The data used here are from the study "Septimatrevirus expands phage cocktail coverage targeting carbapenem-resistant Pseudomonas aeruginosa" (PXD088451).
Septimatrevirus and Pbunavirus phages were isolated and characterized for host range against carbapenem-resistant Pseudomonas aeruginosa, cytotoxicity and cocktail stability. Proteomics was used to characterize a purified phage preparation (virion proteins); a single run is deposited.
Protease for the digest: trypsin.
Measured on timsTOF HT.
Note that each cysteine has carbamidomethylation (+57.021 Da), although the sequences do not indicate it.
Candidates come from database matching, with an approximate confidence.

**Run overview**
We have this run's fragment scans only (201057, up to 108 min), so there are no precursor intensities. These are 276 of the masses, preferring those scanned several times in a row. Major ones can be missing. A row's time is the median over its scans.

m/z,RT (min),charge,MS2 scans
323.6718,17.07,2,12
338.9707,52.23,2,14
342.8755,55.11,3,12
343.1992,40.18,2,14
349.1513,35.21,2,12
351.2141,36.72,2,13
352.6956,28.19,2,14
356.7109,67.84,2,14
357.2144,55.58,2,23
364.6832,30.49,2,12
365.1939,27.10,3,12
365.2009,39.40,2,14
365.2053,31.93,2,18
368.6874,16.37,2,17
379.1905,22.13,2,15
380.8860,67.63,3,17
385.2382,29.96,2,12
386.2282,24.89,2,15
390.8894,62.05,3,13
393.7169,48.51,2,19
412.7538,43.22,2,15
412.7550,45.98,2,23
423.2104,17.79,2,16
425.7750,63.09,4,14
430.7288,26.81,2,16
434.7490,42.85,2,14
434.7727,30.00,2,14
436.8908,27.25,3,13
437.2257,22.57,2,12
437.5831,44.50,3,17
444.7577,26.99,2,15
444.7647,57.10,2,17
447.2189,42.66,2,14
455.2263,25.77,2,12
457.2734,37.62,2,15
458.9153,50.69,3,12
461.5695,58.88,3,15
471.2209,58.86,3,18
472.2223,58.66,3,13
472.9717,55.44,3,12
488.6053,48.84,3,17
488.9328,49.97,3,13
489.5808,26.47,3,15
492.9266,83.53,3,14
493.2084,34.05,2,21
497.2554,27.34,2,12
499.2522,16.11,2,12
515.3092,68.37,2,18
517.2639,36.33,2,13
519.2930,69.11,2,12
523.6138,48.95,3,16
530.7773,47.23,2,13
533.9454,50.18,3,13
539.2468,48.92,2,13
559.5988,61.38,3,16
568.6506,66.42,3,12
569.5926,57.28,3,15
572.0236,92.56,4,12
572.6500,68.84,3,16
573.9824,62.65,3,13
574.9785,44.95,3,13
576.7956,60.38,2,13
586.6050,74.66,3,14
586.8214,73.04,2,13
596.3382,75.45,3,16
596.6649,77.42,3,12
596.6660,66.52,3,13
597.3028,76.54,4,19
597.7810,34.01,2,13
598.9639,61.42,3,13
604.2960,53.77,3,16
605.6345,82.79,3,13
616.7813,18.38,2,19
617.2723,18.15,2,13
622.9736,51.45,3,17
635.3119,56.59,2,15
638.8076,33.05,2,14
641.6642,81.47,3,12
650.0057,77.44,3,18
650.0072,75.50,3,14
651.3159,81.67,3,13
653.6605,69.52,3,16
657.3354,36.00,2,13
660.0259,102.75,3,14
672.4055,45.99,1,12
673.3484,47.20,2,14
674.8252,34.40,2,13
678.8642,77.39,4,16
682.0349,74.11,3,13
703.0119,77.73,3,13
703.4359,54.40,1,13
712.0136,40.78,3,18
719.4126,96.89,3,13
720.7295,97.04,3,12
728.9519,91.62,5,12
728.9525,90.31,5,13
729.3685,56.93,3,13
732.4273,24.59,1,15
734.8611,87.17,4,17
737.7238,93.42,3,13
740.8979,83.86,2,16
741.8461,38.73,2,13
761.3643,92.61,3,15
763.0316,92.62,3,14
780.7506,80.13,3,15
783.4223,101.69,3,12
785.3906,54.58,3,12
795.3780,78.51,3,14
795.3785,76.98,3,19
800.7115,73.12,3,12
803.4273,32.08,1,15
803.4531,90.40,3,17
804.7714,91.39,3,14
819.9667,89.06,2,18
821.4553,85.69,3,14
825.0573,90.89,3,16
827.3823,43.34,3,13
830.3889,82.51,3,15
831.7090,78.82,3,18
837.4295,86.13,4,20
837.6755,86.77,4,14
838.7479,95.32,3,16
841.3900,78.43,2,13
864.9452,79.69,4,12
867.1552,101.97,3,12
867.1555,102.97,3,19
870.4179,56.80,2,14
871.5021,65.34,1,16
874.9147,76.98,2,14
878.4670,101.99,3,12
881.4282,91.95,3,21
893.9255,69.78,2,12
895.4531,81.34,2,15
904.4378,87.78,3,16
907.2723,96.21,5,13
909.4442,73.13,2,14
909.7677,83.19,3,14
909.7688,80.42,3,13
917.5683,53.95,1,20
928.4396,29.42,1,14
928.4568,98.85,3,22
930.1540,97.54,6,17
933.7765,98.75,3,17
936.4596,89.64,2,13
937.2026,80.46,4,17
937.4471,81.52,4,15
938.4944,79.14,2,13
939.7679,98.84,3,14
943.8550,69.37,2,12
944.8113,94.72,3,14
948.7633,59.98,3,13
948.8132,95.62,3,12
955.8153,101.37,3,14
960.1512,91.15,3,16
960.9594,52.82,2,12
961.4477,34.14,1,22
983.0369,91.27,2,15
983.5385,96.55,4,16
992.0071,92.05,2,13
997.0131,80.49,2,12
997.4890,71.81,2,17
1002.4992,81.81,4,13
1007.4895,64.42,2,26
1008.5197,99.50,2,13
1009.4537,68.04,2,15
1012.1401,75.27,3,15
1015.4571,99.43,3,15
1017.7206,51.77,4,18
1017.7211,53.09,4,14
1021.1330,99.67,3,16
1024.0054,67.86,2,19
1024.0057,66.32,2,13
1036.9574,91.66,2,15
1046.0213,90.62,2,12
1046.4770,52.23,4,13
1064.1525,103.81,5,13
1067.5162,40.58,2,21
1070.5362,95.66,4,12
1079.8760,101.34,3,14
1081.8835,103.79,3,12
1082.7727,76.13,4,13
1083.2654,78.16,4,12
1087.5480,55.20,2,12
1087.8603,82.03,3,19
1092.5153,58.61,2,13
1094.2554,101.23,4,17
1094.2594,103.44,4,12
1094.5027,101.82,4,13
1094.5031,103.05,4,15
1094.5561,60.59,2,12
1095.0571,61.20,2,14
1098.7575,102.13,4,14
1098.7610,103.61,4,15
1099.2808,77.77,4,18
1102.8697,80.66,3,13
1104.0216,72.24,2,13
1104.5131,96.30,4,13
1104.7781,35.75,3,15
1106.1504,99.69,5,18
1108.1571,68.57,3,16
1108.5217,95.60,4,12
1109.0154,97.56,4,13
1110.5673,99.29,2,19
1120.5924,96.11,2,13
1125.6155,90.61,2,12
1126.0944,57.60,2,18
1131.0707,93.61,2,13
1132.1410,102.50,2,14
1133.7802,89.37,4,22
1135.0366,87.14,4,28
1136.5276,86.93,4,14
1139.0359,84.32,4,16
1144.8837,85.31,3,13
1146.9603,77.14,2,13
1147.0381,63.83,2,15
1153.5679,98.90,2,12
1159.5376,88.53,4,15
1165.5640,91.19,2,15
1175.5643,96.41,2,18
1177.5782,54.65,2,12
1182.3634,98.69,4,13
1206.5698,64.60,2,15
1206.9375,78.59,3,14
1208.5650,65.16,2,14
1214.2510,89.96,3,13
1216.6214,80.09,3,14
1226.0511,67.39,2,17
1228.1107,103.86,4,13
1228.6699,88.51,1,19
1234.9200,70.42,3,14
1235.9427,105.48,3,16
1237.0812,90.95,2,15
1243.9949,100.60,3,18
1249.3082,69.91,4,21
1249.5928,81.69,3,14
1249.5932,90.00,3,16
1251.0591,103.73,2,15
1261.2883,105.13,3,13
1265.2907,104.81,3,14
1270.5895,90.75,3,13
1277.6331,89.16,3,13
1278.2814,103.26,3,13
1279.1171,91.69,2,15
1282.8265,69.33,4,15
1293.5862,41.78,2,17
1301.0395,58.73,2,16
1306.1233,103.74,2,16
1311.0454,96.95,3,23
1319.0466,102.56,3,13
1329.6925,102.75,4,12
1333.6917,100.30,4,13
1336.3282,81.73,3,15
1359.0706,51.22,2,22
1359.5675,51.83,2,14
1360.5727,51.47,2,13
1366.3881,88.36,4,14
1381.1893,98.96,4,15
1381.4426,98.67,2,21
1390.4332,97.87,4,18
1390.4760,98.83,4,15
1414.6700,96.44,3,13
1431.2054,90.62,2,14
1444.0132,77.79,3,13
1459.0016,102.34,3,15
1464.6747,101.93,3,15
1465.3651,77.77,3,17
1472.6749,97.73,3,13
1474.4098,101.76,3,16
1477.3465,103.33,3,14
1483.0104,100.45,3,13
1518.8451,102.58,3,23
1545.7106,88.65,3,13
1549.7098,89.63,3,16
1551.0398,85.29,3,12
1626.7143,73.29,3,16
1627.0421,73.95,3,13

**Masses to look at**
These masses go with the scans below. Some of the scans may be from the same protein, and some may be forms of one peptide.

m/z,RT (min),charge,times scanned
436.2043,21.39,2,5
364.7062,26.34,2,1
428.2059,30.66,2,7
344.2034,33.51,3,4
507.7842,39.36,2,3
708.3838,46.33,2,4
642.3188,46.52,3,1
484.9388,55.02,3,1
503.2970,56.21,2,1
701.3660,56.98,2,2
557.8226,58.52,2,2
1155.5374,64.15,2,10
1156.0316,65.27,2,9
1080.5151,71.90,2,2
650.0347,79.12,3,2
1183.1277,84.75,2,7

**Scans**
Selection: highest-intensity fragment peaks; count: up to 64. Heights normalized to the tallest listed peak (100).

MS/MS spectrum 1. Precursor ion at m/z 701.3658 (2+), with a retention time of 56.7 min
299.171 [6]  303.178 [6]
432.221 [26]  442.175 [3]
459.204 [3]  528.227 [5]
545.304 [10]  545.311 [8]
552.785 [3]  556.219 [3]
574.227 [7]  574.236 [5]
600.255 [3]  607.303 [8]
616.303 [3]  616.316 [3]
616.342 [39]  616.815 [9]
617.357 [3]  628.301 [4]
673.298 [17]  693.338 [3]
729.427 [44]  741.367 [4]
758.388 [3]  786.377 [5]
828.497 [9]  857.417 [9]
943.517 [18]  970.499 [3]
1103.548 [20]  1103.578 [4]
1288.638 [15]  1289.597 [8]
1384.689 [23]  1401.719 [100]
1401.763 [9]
Identified fragments: 303.178 is y2 +QR | 432.221 is y3 +E | 545.304 is y4 +I | 616.342 is y5 +A | 729.427 is y6 +L | 828.497 is y7 +V | 943.517 is y8 +D | 1103.548 is y9 +C | 616.303 is y10++ +Q | 1288.638 is y11 +G | 299.171 is b3 +LGQ | 459.204 is b4 +C | 574.227 is b5 +D | 673.298 is b6 +V | 786.377 is b7 +L | 857.417 is b8 +A | 970.499 is b9 +I | 607.303 is y10-H2O++ | 442.175 is b4-NH3 | 556.219 is b5-H2O | 758.388 is a7 | 1401.719 is prec
Best candidate: LGQCDVLAIEQR (confidence 99%)

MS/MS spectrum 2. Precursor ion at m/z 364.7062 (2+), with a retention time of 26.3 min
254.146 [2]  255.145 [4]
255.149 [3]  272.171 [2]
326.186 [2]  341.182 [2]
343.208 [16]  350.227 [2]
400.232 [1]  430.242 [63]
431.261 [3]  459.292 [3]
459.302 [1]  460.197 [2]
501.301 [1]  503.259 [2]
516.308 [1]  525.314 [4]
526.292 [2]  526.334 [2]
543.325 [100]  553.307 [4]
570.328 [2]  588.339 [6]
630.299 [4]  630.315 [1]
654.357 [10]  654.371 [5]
Identified fragments: 272.171 is y2 +PR | 343.208 is y3 +A | 430.242 is y4 +S | 543.325 is y5 +L | 255.145 is y2-NH3 | 326.186 is y3-NH3 | 525.314 is y5-H2O | 526.292 is y5-NH3 | 654.357 is y6-NH3
Best candidate: GQLSAPR (confidence 90%)

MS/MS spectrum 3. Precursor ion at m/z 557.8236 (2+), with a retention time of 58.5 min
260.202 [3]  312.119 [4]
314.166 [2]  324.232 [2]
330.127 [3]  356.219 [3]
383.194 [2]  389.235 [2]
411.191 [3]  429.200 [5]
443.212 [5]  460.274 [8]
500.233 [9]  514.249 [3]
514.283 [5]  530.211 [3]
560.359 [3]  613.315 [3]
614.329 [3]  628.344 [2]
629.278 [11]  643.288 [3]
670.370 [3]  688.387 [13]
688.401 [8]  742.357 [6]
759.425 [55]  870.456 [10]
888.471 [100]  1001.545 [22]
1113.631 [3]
Identified fragments: 260.202 is y2 +LK | 389.235 is y3 +E | 460.274 is y4 +A | 688.387 is y6 +EV | 759.425 is y7 +A | 888.471 is y8 +E | 1001.545 is y9 +L | 356.219 is b3 +ILE | 670.370 is y6-H2O | 870.456 is y8-H2O | 312.119 is internal-EAE-H2O | 330.127 is internal-EAE | 429.200 is internal-EAEV | 443.212 is internal-LEAE
Best candidate: ILEAEVAELK (confidence 99%)

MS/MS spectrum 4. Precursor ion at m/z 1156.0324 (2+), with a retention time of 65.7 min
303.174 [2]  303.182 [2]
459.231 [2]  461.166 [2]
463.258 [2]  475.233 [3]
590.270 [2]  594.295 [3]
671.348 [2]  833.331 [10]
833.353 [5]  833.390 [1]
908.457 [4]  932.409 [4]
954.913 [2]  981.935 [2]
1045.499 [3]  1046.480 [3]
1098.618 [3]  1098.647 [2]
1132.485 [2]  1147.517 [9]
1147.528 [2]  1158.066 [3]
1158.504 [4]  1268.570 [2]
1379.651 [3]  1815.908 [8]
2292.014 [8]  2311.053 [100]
Identified fragments: 303.174 is y2 +QR | 475.233 is y4 +GD | 833.331 is y7 +ENN(+0.98) | 932.409 is y8 +V | 1045.499 is y9 +L | 463.258 is b4 | 594.295 is b5 +M | 1379.651 is b13 | 1147.517 is prec-NH3++ | 2311.053 is prec
Best candidate: SYVLMDGESGQVLVENN(+0.98)GDQR (confidence 80%); alternatively SYVLMDGESGQVLVEN(+0.98)NGDQR (confidence 10%)

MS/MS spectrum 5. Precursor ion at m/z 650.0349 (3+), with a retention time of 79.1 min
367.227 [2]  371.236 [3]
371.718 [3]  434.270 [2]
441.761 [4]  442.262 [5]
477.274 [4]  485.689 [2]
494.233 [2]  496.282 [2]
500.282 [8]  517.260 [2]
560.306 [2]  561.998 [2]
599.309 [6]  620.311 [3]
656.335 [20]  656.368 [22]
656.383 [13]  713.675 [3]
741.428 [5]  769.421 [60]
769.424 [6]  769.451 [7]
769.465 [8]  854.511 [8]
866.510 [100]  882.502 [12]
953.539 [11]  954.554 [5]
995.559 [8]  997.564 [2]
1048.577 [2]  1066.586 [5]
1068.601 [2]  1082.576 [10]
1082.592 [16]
Identified fragments: 371.236 is y3 +PVR | 500.282 is y4 +E | 656.368 is y6 +GV | 769.451 is y7 +L | 866.510 is y8 +P | 995.559 is y9 +E | 1066.586 is y10 +A | 599.309 is b5 | 656.335 is b6 +G | 769.421 is b7 +I | 882.502 is b8 +L | 441.761 is b8++ | 953.539 is b9 +A | 477.274 is b9++ | 1082.576 is b10 +E | 1048.577 is y10-H2O | 741.428 is a7 | 854.511 is a8
Best candidate: REELAGILAEPLGVEPVR (confidence 99%)

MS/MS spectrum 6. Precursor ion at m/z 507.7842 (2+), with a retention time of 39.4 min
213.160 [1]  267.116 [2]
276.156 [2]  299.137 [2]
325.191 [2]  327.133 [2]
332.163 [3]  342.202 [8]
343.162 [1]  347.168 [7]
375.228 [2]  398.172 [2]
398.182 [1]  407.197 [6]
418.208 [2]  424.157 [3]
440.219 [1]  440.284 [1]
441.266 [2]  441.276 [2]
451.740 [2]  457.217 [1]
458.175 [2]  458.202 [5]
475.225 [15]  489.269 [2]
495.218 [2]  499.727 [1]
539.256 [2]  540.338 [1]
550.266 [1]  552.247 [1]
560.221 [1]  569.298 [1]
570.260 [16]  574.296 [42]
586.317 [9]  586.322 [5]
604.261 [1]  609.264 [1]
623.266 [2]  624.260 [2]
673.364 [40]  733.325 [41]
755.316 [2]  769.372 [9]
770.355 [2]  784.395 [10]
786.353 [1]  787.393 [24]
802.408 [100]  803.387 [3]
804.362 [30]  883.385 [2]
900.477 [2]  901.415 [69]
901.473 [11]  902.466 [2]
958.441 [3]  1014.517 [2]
Identified fragments: 347.168 is y3 +GDR | 475.225 is y4 +Q | 574.296 is y5 +V | 673.364 is y6 +V | 802.408 is y7 +E | 901.473 is y8 +V | 213.160 is b2 +LV | 342.202 is b3 +E | 441.266 is b4 +V | 540.338 is b5 +V | 457.217 is y4-H2O | 458.202 is y4-NH3 | 784.395 is y7-H2O
Best candidate: LVEVVQGDR (confidence 98%)
Likely interfering peptide: GGPAYYMEK (2+), giving 276.156 is y2 | 407.197 is y3 | 570.260 is y4 | 609.264 is b6 | 733.325 is y5 | 804.362 is y6 | 901.415 is y7

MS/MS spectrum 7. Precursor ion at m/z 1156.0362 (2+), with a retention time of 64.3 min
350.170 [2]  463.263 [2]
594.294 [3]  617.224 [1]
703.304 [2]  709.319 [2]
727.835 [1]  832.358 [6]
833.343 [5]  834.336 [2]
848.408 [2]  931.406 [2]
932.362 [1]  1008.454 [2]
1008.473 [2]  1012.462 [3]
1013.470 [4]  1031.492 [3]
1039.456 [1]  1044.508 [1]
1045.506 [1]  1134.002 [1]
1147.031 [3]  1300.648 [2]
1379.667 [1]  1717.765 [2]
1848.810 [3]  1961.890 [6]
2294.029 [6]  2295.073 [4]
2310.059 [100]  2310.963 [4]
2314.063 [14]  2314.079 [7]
Identified fragments: 833.343 is y7 | 1045.506 is y9 +LV | 1717.765 is y16 | 1848.810 is y17 +M | 1961.890 is y18 +L | 350.170 is b3 +SYV | 463.263 is b4 +L | 594.294 is b5 +M | 709.319 is b6 +D | 1039.456 is b10 | 1379.667 is b13 +QVL | 1147.031 is prec-H2O++
Best candidate: SYVLMDGESGQVLVENN(+0.98)GDQR (confidence 55%); alternatively SYVLMDGESGQ(+0.98)VLVENNGDQR (confidence 20%); alternatively SYVLMDGESGQVLVEN(+0.98)NGDQR (confidence 10%); alternatively another sequence or form (confidence 15%)

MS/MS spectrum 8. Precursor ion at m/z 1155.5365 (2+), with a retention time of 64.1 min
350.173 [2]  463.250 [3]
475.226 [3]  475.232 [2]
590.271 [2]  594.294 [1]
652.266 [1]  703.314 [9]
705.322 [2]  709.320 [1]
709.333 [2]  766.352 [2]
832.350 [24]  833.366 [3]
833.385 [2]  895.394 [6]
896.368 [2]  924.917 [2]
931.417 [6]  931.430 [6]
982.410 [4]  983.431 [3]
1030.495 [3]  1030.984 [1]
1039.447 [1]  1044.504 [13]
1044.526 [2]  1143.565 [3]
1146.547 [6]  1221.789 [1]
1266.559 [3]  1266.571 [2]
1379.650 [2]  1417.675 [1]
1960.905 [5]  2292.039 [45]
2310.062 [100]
Identified fragments: 475.226 is y4 | 703.314 is y6 +NN | 832.350 is y7 +E | 931.417 is y8 +V | 1044.504 is y9 +L | 1143.565 is y10 +V | 1960.905 is y18 | 1030.495 is y19++ +V | 350.173 is b3 +SYV | 463.250 is b4 +L | 594.294 is b5 +M | 709.320 is b6 +D | 766.352 is b7 +G | 895.394 is b8 +E | 982.410 is b9 +S | 1039.447 is b10 +G | 1266.571 is b12 +QV | 1379.650 is b13 +L | 1146.547 is prec-H2O++ | 2310.062 is prec
Best candidate: SYVLMDGESGQVLVENNGDQR (confidence 99%)

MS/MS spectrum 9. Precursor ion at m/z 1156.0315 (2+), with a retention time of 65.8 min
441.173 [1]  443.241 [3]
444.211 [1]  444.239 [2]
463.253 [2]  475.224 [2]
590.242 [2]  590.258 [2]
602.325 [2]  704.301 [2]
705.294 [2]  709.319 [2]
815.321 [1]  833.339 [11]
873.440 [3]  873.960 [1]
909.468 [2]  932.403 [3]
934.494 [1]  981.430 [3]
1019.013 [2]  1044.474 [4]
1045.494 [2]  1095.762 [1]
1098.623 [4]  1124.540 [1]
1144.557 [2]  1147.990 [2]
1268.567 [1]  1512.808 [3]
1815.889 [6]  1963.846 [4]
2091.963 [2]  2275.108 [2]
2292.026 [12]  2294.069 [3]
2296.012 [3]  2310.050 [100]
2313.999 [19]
Against scan 8, the neutral mass is about 0.99 Da heavier. Recurring here: that scan's b4, b6 and y4. Shifted by that mass: that scan's y6 to 704.301, y7 to 833.339, y8 to 932.403, y9 to 1045.494, y10 to 1144.557.
Identified fragments: 475.224 is y4 | 590.258 is y5 +N(+0.98) | 704.301 is y6 +N | 833.339 is y7 +E | 932.403 is y8 +V | 1045.494 is y9 +L | 1144.557 is y10 +V | 981.430 is y18++ | 463.253 is b4 | 709.319 is b6 +MD | 815.321 is y7-H2O
Best candidate: SYVLMDGESGQVLVENN(+0.98)GDQR (confidence 85%); alternatively another sequence or form (confidence 15%)

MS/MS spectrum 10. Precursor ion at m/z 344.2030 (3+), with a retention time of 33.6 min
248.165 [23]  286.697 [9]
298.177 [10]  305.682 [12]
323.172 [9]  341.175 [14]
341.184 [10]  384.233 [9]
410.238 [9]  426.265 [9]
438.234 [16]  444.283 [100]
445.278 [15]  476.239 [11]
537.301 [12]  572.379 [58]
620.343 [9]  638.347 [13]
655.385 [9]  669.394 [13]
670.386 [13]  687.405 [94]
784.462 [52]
Identified fragments: 248.165 is y2 +TK | 444.283 is y4 +PV | 572.379 is y5 +K | 286.697 is y5++ | 687.405 is y6 +D | 784.462 is y7 +P | 426.265 is y4-H2O | 669.394 is y6-H2O | 670.386 is y6-NH3 | 298.177 is internal-PVT | 341.184 is internal-PDK | 438.234 is internal-PDKP
Best candidate: VFPDKPVTK (confidence 99%)

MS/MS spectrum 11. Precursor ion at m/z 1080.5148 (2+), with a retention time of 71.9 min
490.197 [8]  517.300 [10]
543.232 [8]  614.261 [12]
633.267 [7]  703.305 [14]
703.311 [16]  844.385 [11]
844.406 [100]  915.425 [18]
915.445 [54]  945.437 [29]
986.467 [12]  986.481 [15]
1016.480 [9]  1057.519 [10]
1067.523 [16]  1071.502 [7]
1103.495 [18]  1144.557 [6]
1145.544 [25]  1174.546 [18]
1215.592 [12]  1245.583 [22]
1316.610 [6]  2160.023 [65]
Identified fragments: 517.300 is y5 | 844.406 is y8 +PDD | 915.445 is y9 +A | 986.481 is y10 +A | 1057.519 is y11 +A | 1144.557 is y12 +S | 1215.592 is y13 +A | 490.197 is b5 | 703.305 is b8 +AAA | 945.437 is b10 +EL | 1016.480 is b11 +A | 1174.546 is b13 +SA | 1245.583 is b14 +A | 1316.610 is b15 +A | 614.261 is b7-H2O | 1071.502 is prec-H2O++ | 2160.023 is prec
Best candidate: AATMDAAAELASAAAPDDALDAK (confidence 90%)

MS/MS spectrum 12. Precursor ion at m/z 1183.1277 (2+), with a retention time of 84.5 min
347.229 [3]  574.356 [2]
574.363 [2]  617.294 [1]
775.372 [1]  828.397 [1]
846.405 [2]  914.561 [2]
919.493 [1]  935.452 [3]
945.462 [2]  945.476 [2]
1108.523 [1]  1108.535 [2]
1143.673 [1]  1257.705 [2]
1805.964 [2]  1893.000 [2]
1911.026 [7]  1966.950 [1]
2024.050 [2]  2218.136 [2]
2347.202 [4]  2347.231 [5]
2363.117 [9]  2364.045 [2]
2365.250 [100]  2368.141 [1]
Identified fragments: 347.229 is y3 +VTK | 574.356 is y5 +NI | 914.561 is y9 | 1143.673 is y12 +GAT | 1257.705 is y14 +GG | 1805.964 is y20 | 1893.000 is y21 +S | 2024.050 is y22 +M | 617.294 is b6 | 775.372 is b8 +AS | 846.405 is b9 +A | 945.476 is b10 +V | 1108.535 is b11 +Y | 828.397 is b9-H2O | 2365.250 is prec
Best candidate: IEVMSGASAVYGGGATGGIINIVTK (confidence 99%)

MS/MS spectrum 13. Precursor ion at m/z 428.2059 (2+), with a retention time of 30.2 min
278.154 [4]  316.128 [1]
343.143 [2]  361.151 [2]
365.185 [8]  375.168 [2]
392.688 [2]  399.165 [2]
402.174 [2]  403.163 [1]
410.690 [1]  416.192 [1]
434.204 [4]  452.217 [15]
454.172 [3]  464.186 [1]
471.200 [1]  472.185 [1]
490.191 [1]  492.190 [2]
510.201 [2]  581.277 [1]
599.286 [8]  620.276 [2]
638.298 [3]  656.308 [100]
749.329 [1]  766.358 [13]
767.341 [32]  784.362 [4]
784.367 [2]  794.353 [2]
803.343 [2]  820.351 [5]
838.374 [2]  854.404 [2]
Identified fragments: 278.154 is y2 +MK | 365.185 is y3 +S | 452.217 is y4 +S | 599.286 is y5 +F | 656.308 is y6 +G | 784.367 is y7 +Q | 392.688 is y7++ | 434.204 is y4-H2O | 581.277 is y5-H2O | 638.298 is y6-H2O | 766.358 is y7-H2O | 767.341 is y7-NH3
Best candidate: AQGFSSMK (confidence 99%)

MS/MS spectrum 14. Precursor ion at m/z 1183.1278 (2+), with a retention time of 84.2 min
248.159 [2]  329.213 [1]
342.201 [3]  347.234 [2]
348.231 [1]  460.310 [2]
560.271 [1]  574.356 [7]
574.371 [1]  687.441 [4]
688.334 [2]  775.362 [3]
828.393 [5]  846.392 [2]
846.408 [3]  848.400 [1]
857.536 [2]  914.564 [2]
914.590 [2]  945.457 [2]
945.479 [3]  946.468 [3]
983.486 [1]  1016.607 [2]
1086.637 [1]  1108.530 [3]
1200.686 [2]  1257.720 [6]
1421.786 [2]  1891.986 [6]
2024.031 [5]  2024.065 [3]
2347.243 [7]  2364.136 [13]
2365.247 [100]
The same precursor as scan 12 and at about the same time. Shared peaks include scan 12's b9, b10, b11, y3, y5, y9, y14 and y22.
Identified fragments: 248.159 is y2 +TK | 347.234 is y3 +V | 460.310 is y4 +I | 574.356 is y5 +N | 687.441 is y6 +I | 857.536 is y8 +GI | 914.564 is y9 +G | 1086.637 is y11 +AT | 1200.686 is y13 +GG | 1257.720 is y14 +G | 2024.031 is y22 | 342.201 is b3 +IEV | 560.271 is b5 +MS | 688.334 is b7 +GA | 775.362 is b8 +S | 846.408 is b9 +A | 945.479 is b10 +V | 1108.530 is b11 +Y | 329.213 is y3-H2O | 828.393 is b9-H2O | 2365.247 is prec
Best candidate: IEVMSGASAVYGGGATGGIINIVTK (confidence 99%)

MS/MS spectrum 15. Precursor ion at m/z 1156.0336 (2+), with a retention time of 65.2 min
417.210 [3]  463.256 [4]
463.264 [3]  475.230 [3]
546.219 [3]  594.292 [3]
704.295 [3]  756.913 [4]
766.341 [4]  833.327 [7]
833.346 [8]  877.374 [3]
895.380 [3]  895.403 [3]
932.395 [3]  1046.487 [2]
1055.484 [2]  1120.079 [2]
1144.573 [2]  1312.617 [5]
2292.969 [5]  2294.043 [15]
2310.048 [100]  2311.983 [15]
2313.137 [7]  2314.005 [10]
The same precursor as scan 9. Recurring here: scan 9's b4, y4, y6, y7, y8 and y10.
Identified fragments: 475.230 is y4 | 704.295 is y6 +NN(+0.98) | 833.346 is y7 +E | 932.395 is y8 +V | 1144.573 is y10 +VL | 463.256 is b4 | 594.292 is b5 +M | 766.341 is b7 +DG | 895.380 is b8 +E | 1312.617 is y12-NH3 | 877.374 is b8-H2O
Best candidate: SYVLMDGESGQVLVENN(+0.98)GDQR (confidence 75%); alternatively SYVLMDGESGQVLVEN(+0.98)NGDQR (confidence 10%)

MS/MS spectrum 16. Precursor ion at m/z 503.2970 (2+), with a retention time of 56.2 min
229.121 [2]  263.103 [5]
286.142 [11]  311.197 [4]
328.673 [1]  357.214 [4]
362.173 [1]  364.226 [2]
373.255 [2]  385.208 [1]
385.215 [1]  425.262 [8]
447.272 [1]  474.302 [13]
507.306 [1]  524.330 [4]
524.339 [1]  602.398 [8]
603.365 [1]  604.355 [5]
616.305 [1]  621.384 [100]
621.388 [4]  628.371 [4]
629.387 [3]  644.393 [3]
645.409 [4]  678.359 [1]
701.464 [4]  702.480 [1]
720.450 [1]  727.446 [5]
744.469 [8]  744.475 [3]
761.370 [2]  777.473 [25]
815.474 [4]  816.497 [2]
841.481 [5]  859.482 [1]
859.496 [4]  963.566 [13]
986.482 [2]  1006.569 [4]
Identified fragments: 425.262 is y3 +HLR | 524.330 is y4 +V | 621.384 is y5 +P | 311.197 is y5++ | 720.450 is y6 +V | 777.473 is y7 +G | 229.121 is b2 +DL | 286.142 is b3 +G | 385.208 is b4 +V | 507.306 is y4-NH3 | 604.355 is y5-NH3 | 357.214 is a4 | 447.272 is internal-PVHL
Best candidate: DLGVPVHLR (confidence 99%)

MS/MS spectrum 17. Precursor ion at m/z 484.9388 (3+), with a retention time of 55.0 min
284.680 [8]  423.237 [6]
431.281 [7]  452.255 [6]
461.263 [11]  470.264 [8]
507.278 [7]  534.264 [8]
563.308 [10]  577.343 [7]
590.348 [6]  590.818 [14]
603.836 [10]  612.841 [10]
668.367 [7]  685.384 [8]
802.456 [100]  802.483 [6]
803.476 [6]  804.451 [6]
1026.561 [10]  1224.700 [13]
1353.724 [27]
Identified fragments: 577.343 is y5 | 802.456 is y7 +PQ | 470.264 is y8++ +H | 1026.561 is y9 +S | 563.308 is y10++ +V | 1224.700 is y11 +V | 612.841 is y11++ | 1353.724 is y12 +E | 603.836 is y11-H2O++ | 668.367 is y12-H2O++ | 423.237 is internal-VVSH
Best candidate: VEVVSHPQFALAR (confidence 99%)

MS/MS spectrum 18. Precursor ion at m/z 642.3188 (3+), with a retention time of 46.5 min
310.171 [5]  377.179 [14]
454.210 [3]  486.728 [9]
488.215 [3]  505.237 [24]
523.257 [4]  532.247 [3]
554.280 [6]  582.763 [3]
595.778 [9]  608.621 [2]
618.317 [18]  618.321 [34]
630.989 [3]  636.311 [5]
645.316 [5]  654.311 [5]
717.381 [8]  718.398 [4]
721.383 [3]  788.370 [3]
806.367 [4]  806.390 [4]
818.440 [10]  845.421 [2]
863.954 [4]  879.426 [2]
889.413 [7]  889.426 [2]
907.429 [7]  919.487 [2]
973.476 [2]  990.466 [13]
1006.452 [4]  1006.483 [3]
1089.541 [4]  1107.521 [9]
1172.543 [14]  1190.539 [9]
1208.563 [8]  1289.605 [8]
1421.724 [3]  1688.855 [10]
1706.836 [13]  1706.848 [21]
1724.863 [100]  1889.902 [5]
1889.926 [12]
Identified fragments: 377.179 is y3 +SDR | 505.237 is y4 +Q | 618.321 is y5 +L | 717.381 is y6 +V | 818.440 is y7 +T | 919.487 is y8 +T | 721.383 is y14++ | 1724.863 is y17 +PGE | 1006.452 is b11 | 1107.521 is b12 +T | 1208.563 is b13 +T | 654.311 is b14++ +V | 488.215 is y4-NH3 | 973.476 is y9-NH3 | 1706.848 is y17-H2O | 1190.539 is b13-H2O | 595.778 is b13-H2O++ | 1289.605 is b14-H2O | 645.316 is b14-H2O++ | 636.311 is prec-H2O+++
Best candidate: AEPGEHLSGGATTVLQSDR (confidence 90%)

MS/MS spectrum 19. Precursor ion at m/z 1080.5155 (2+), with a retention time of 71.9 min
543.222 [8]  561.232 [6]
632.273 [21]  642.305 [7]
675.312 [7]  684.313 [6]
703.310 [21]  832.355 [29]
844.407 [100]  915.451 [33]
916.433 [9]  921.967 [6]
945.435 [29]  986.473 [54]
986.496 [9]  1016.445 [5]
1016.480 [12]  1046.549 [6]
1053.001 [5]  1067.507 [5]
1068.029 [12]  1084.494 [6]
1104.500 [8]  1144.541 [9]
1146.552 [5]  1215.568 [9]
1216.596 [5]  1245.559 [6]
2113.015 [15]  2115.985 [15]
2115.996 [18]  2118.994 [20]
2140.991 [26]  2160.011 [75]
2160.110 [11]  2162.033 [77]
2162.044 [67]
Same precursor as scan 11 and at about the same time. The peaks in common include scan 11's b10, b11, b14, y8, y9, y10, y12 and y13.
Identified fragments: 844.407 is y8 | 915.451 is y9 +A | 986.473 is y10 +A | 1144.541 is y12 +SA | 1215.568 is y13 +A | 561.232 is b6 | 632.273 is b7 +A | 703.310 is b8 +A | 832.355 is b9 +E | 945.435 is b10 +L | 1016.480 is b11 +A | 1245.559 is b14 +SAA | 543.222 is b6-H2O | 675.312 is a8 | 2160.011 is prec
Best candidate: AATMDAAAELASAAAPDDALDAK (confidence 90%)

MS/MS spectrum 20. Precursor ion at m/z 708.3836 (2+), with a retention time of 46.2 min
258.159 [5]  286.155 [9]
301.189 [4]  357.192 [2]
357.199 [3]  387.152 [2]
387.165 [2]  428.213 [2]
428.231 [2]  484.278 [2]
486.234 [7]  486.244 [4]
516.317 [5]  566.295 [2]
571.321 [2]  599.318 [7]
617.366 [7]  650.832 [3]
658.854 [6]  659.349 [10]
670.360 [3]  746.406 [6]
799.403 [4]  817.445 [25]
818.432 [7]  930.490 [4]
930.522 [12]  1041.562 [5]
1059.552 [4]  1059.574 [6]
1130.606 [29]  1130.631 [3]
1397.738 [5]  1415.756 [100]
Identified fragments: 301.189 is y3 +PGK | 516.317 is y5 +SK | 617.366 is y6 +T | 746.406 is y7 +E | 817.445 is y8 +A | 930.522 is y9 +I | 1059.574 is y10 +E | 1130.606 is y11 +A | 658.854 is y12++ +W | 286.155 is b2 +VW | 357.192 is b3 +A | 486.234 is b4 +E | 599.318 is b5 +I | 670.360 is b6 +A | 799.403 is b7 +E | 1041.562 is y10-H2O | 258.159 is a2 | 1415.756 is prec | 387.165 is internal-WAE
Best candidate: VWAEIAETSKPGK (confidence 99%)

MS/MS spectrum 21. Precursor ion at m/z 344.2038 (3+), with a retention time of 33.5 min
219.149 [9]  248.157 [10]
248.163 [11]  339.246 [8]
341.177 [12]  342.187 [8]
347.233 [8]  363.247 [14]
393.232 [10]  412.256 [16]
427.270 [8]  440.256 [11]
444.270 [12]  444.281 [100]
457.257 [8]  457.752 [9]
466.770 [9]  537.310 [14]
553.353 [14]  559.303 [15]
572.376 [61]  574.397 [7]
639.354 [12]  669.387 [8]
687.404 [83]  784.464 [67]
Same precursor as scan 10 and at about the same time. The peaks in common include scan 10's y2, y4, y5, y6 and y7.
Identified fragments: 248.163 is y2 +TK | 347.233 is y3 +V | 444.281 is y4 +P | 572.376 is y5 +K | 687.404 is y6 +D | 784.464 is y7 +P | 669.387 is y6-H2O | 457.257 is y8-H2O++ | 457.752 is y8-NH3++ | 219.149 is a2 | 537.310 is internal-PDKPV
Best candidate: VFPDKPVTK (confidence 99%)

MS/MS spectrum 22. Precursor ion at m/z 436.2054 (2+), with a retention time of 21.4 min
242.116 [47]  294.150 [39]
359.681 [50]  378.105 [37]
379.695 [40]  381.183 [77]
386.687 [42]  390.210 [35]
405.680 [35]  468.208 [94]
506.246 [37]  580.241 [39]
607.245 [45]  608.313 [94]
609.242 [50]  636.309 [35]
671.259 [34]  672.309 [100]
Against scan 13, this peptide measures about 16.00 Da heavier. Moved by the same mass: scan 13's y2 to 294.150, y3 to 381.183, y4 to 468.208, y6 to 672.309.
Identified fragments: 294.150 is y2 +M(+15.99)K | 381.183 is y3 +S | 468.208 is y4 +S | 672.309 is y6 +GF
Best candidate: AQGFSSM(+15.99)K (confidence 95%)

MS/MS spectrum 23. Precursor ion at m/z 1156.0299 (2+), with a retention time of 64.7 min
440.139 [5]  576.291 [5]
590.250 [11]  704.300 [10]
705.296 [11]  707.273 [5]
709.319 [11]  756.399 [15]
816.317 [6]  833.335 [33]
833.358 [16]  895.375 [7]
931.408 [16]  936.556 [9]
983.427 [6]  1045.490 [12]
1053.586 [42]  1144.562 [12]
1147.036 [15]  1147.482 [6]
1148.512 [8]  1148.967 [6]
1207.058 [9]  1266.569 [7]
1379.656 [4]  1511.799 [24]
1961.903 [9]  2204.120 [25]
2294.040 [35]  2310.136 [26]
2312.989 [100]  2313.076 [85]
The same precursor as scan 9. The peaks in common include scan 9's b6, y5, y6, y7, y9 and y10.
Identified fragments: 590.250 is y5 | 704.300 is y6 +N | 833.335 is y7 +E | 1045.490 is y9 +LV | 1144.562 is y10 +V | 1961.903 is y18 | 709.319 is b6 | 895.375 is b8 +GE | 1266.569 is b12 | 1379.656 is b13 +L | 816.317 is y7-NH3 | 576.291 is b5-H2O | 1147.036 is prec-H2O++
Best candidate: SYVLMDGESGQVLVENN(+0.98)GDQR (confidence 80%); alternatively another sequence or form (confidence 20%)

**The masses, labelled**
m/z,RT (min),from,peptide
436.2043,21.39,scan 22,AQGFSSM(+15.99)K
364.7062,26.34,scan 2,GQLSAPR
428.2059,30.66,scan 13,AQGFSSMK
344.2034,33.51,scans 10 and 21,VFPDKPVTK
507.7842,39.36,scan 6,LVEVVQGDR
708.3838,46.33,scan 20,VWAEIAETSKPGK
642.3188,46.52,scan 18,AEPGEHLSGGATTVLQSDR
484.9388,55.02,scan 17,VEVVSHPQFALAR
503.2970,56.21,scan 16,DLGVPVHLR
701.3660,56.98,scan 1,LGQCDVLAIEQR
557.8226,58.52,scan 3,ILEAEVAELK
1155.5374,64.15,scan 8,SYVLMDGESGQVLVENNGDQR
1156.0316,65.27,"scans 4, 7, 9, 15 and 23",SYVLMDGESGQVLVENN(+0.98)GDQR
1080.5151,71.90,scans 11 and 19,AATMDAAAELASAAAPDDALDAK
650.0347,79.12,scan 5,REELAGILAEPLGVEPVR
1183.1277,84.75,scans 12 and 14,IEVMSGASAVYGGGATGGIINIVTK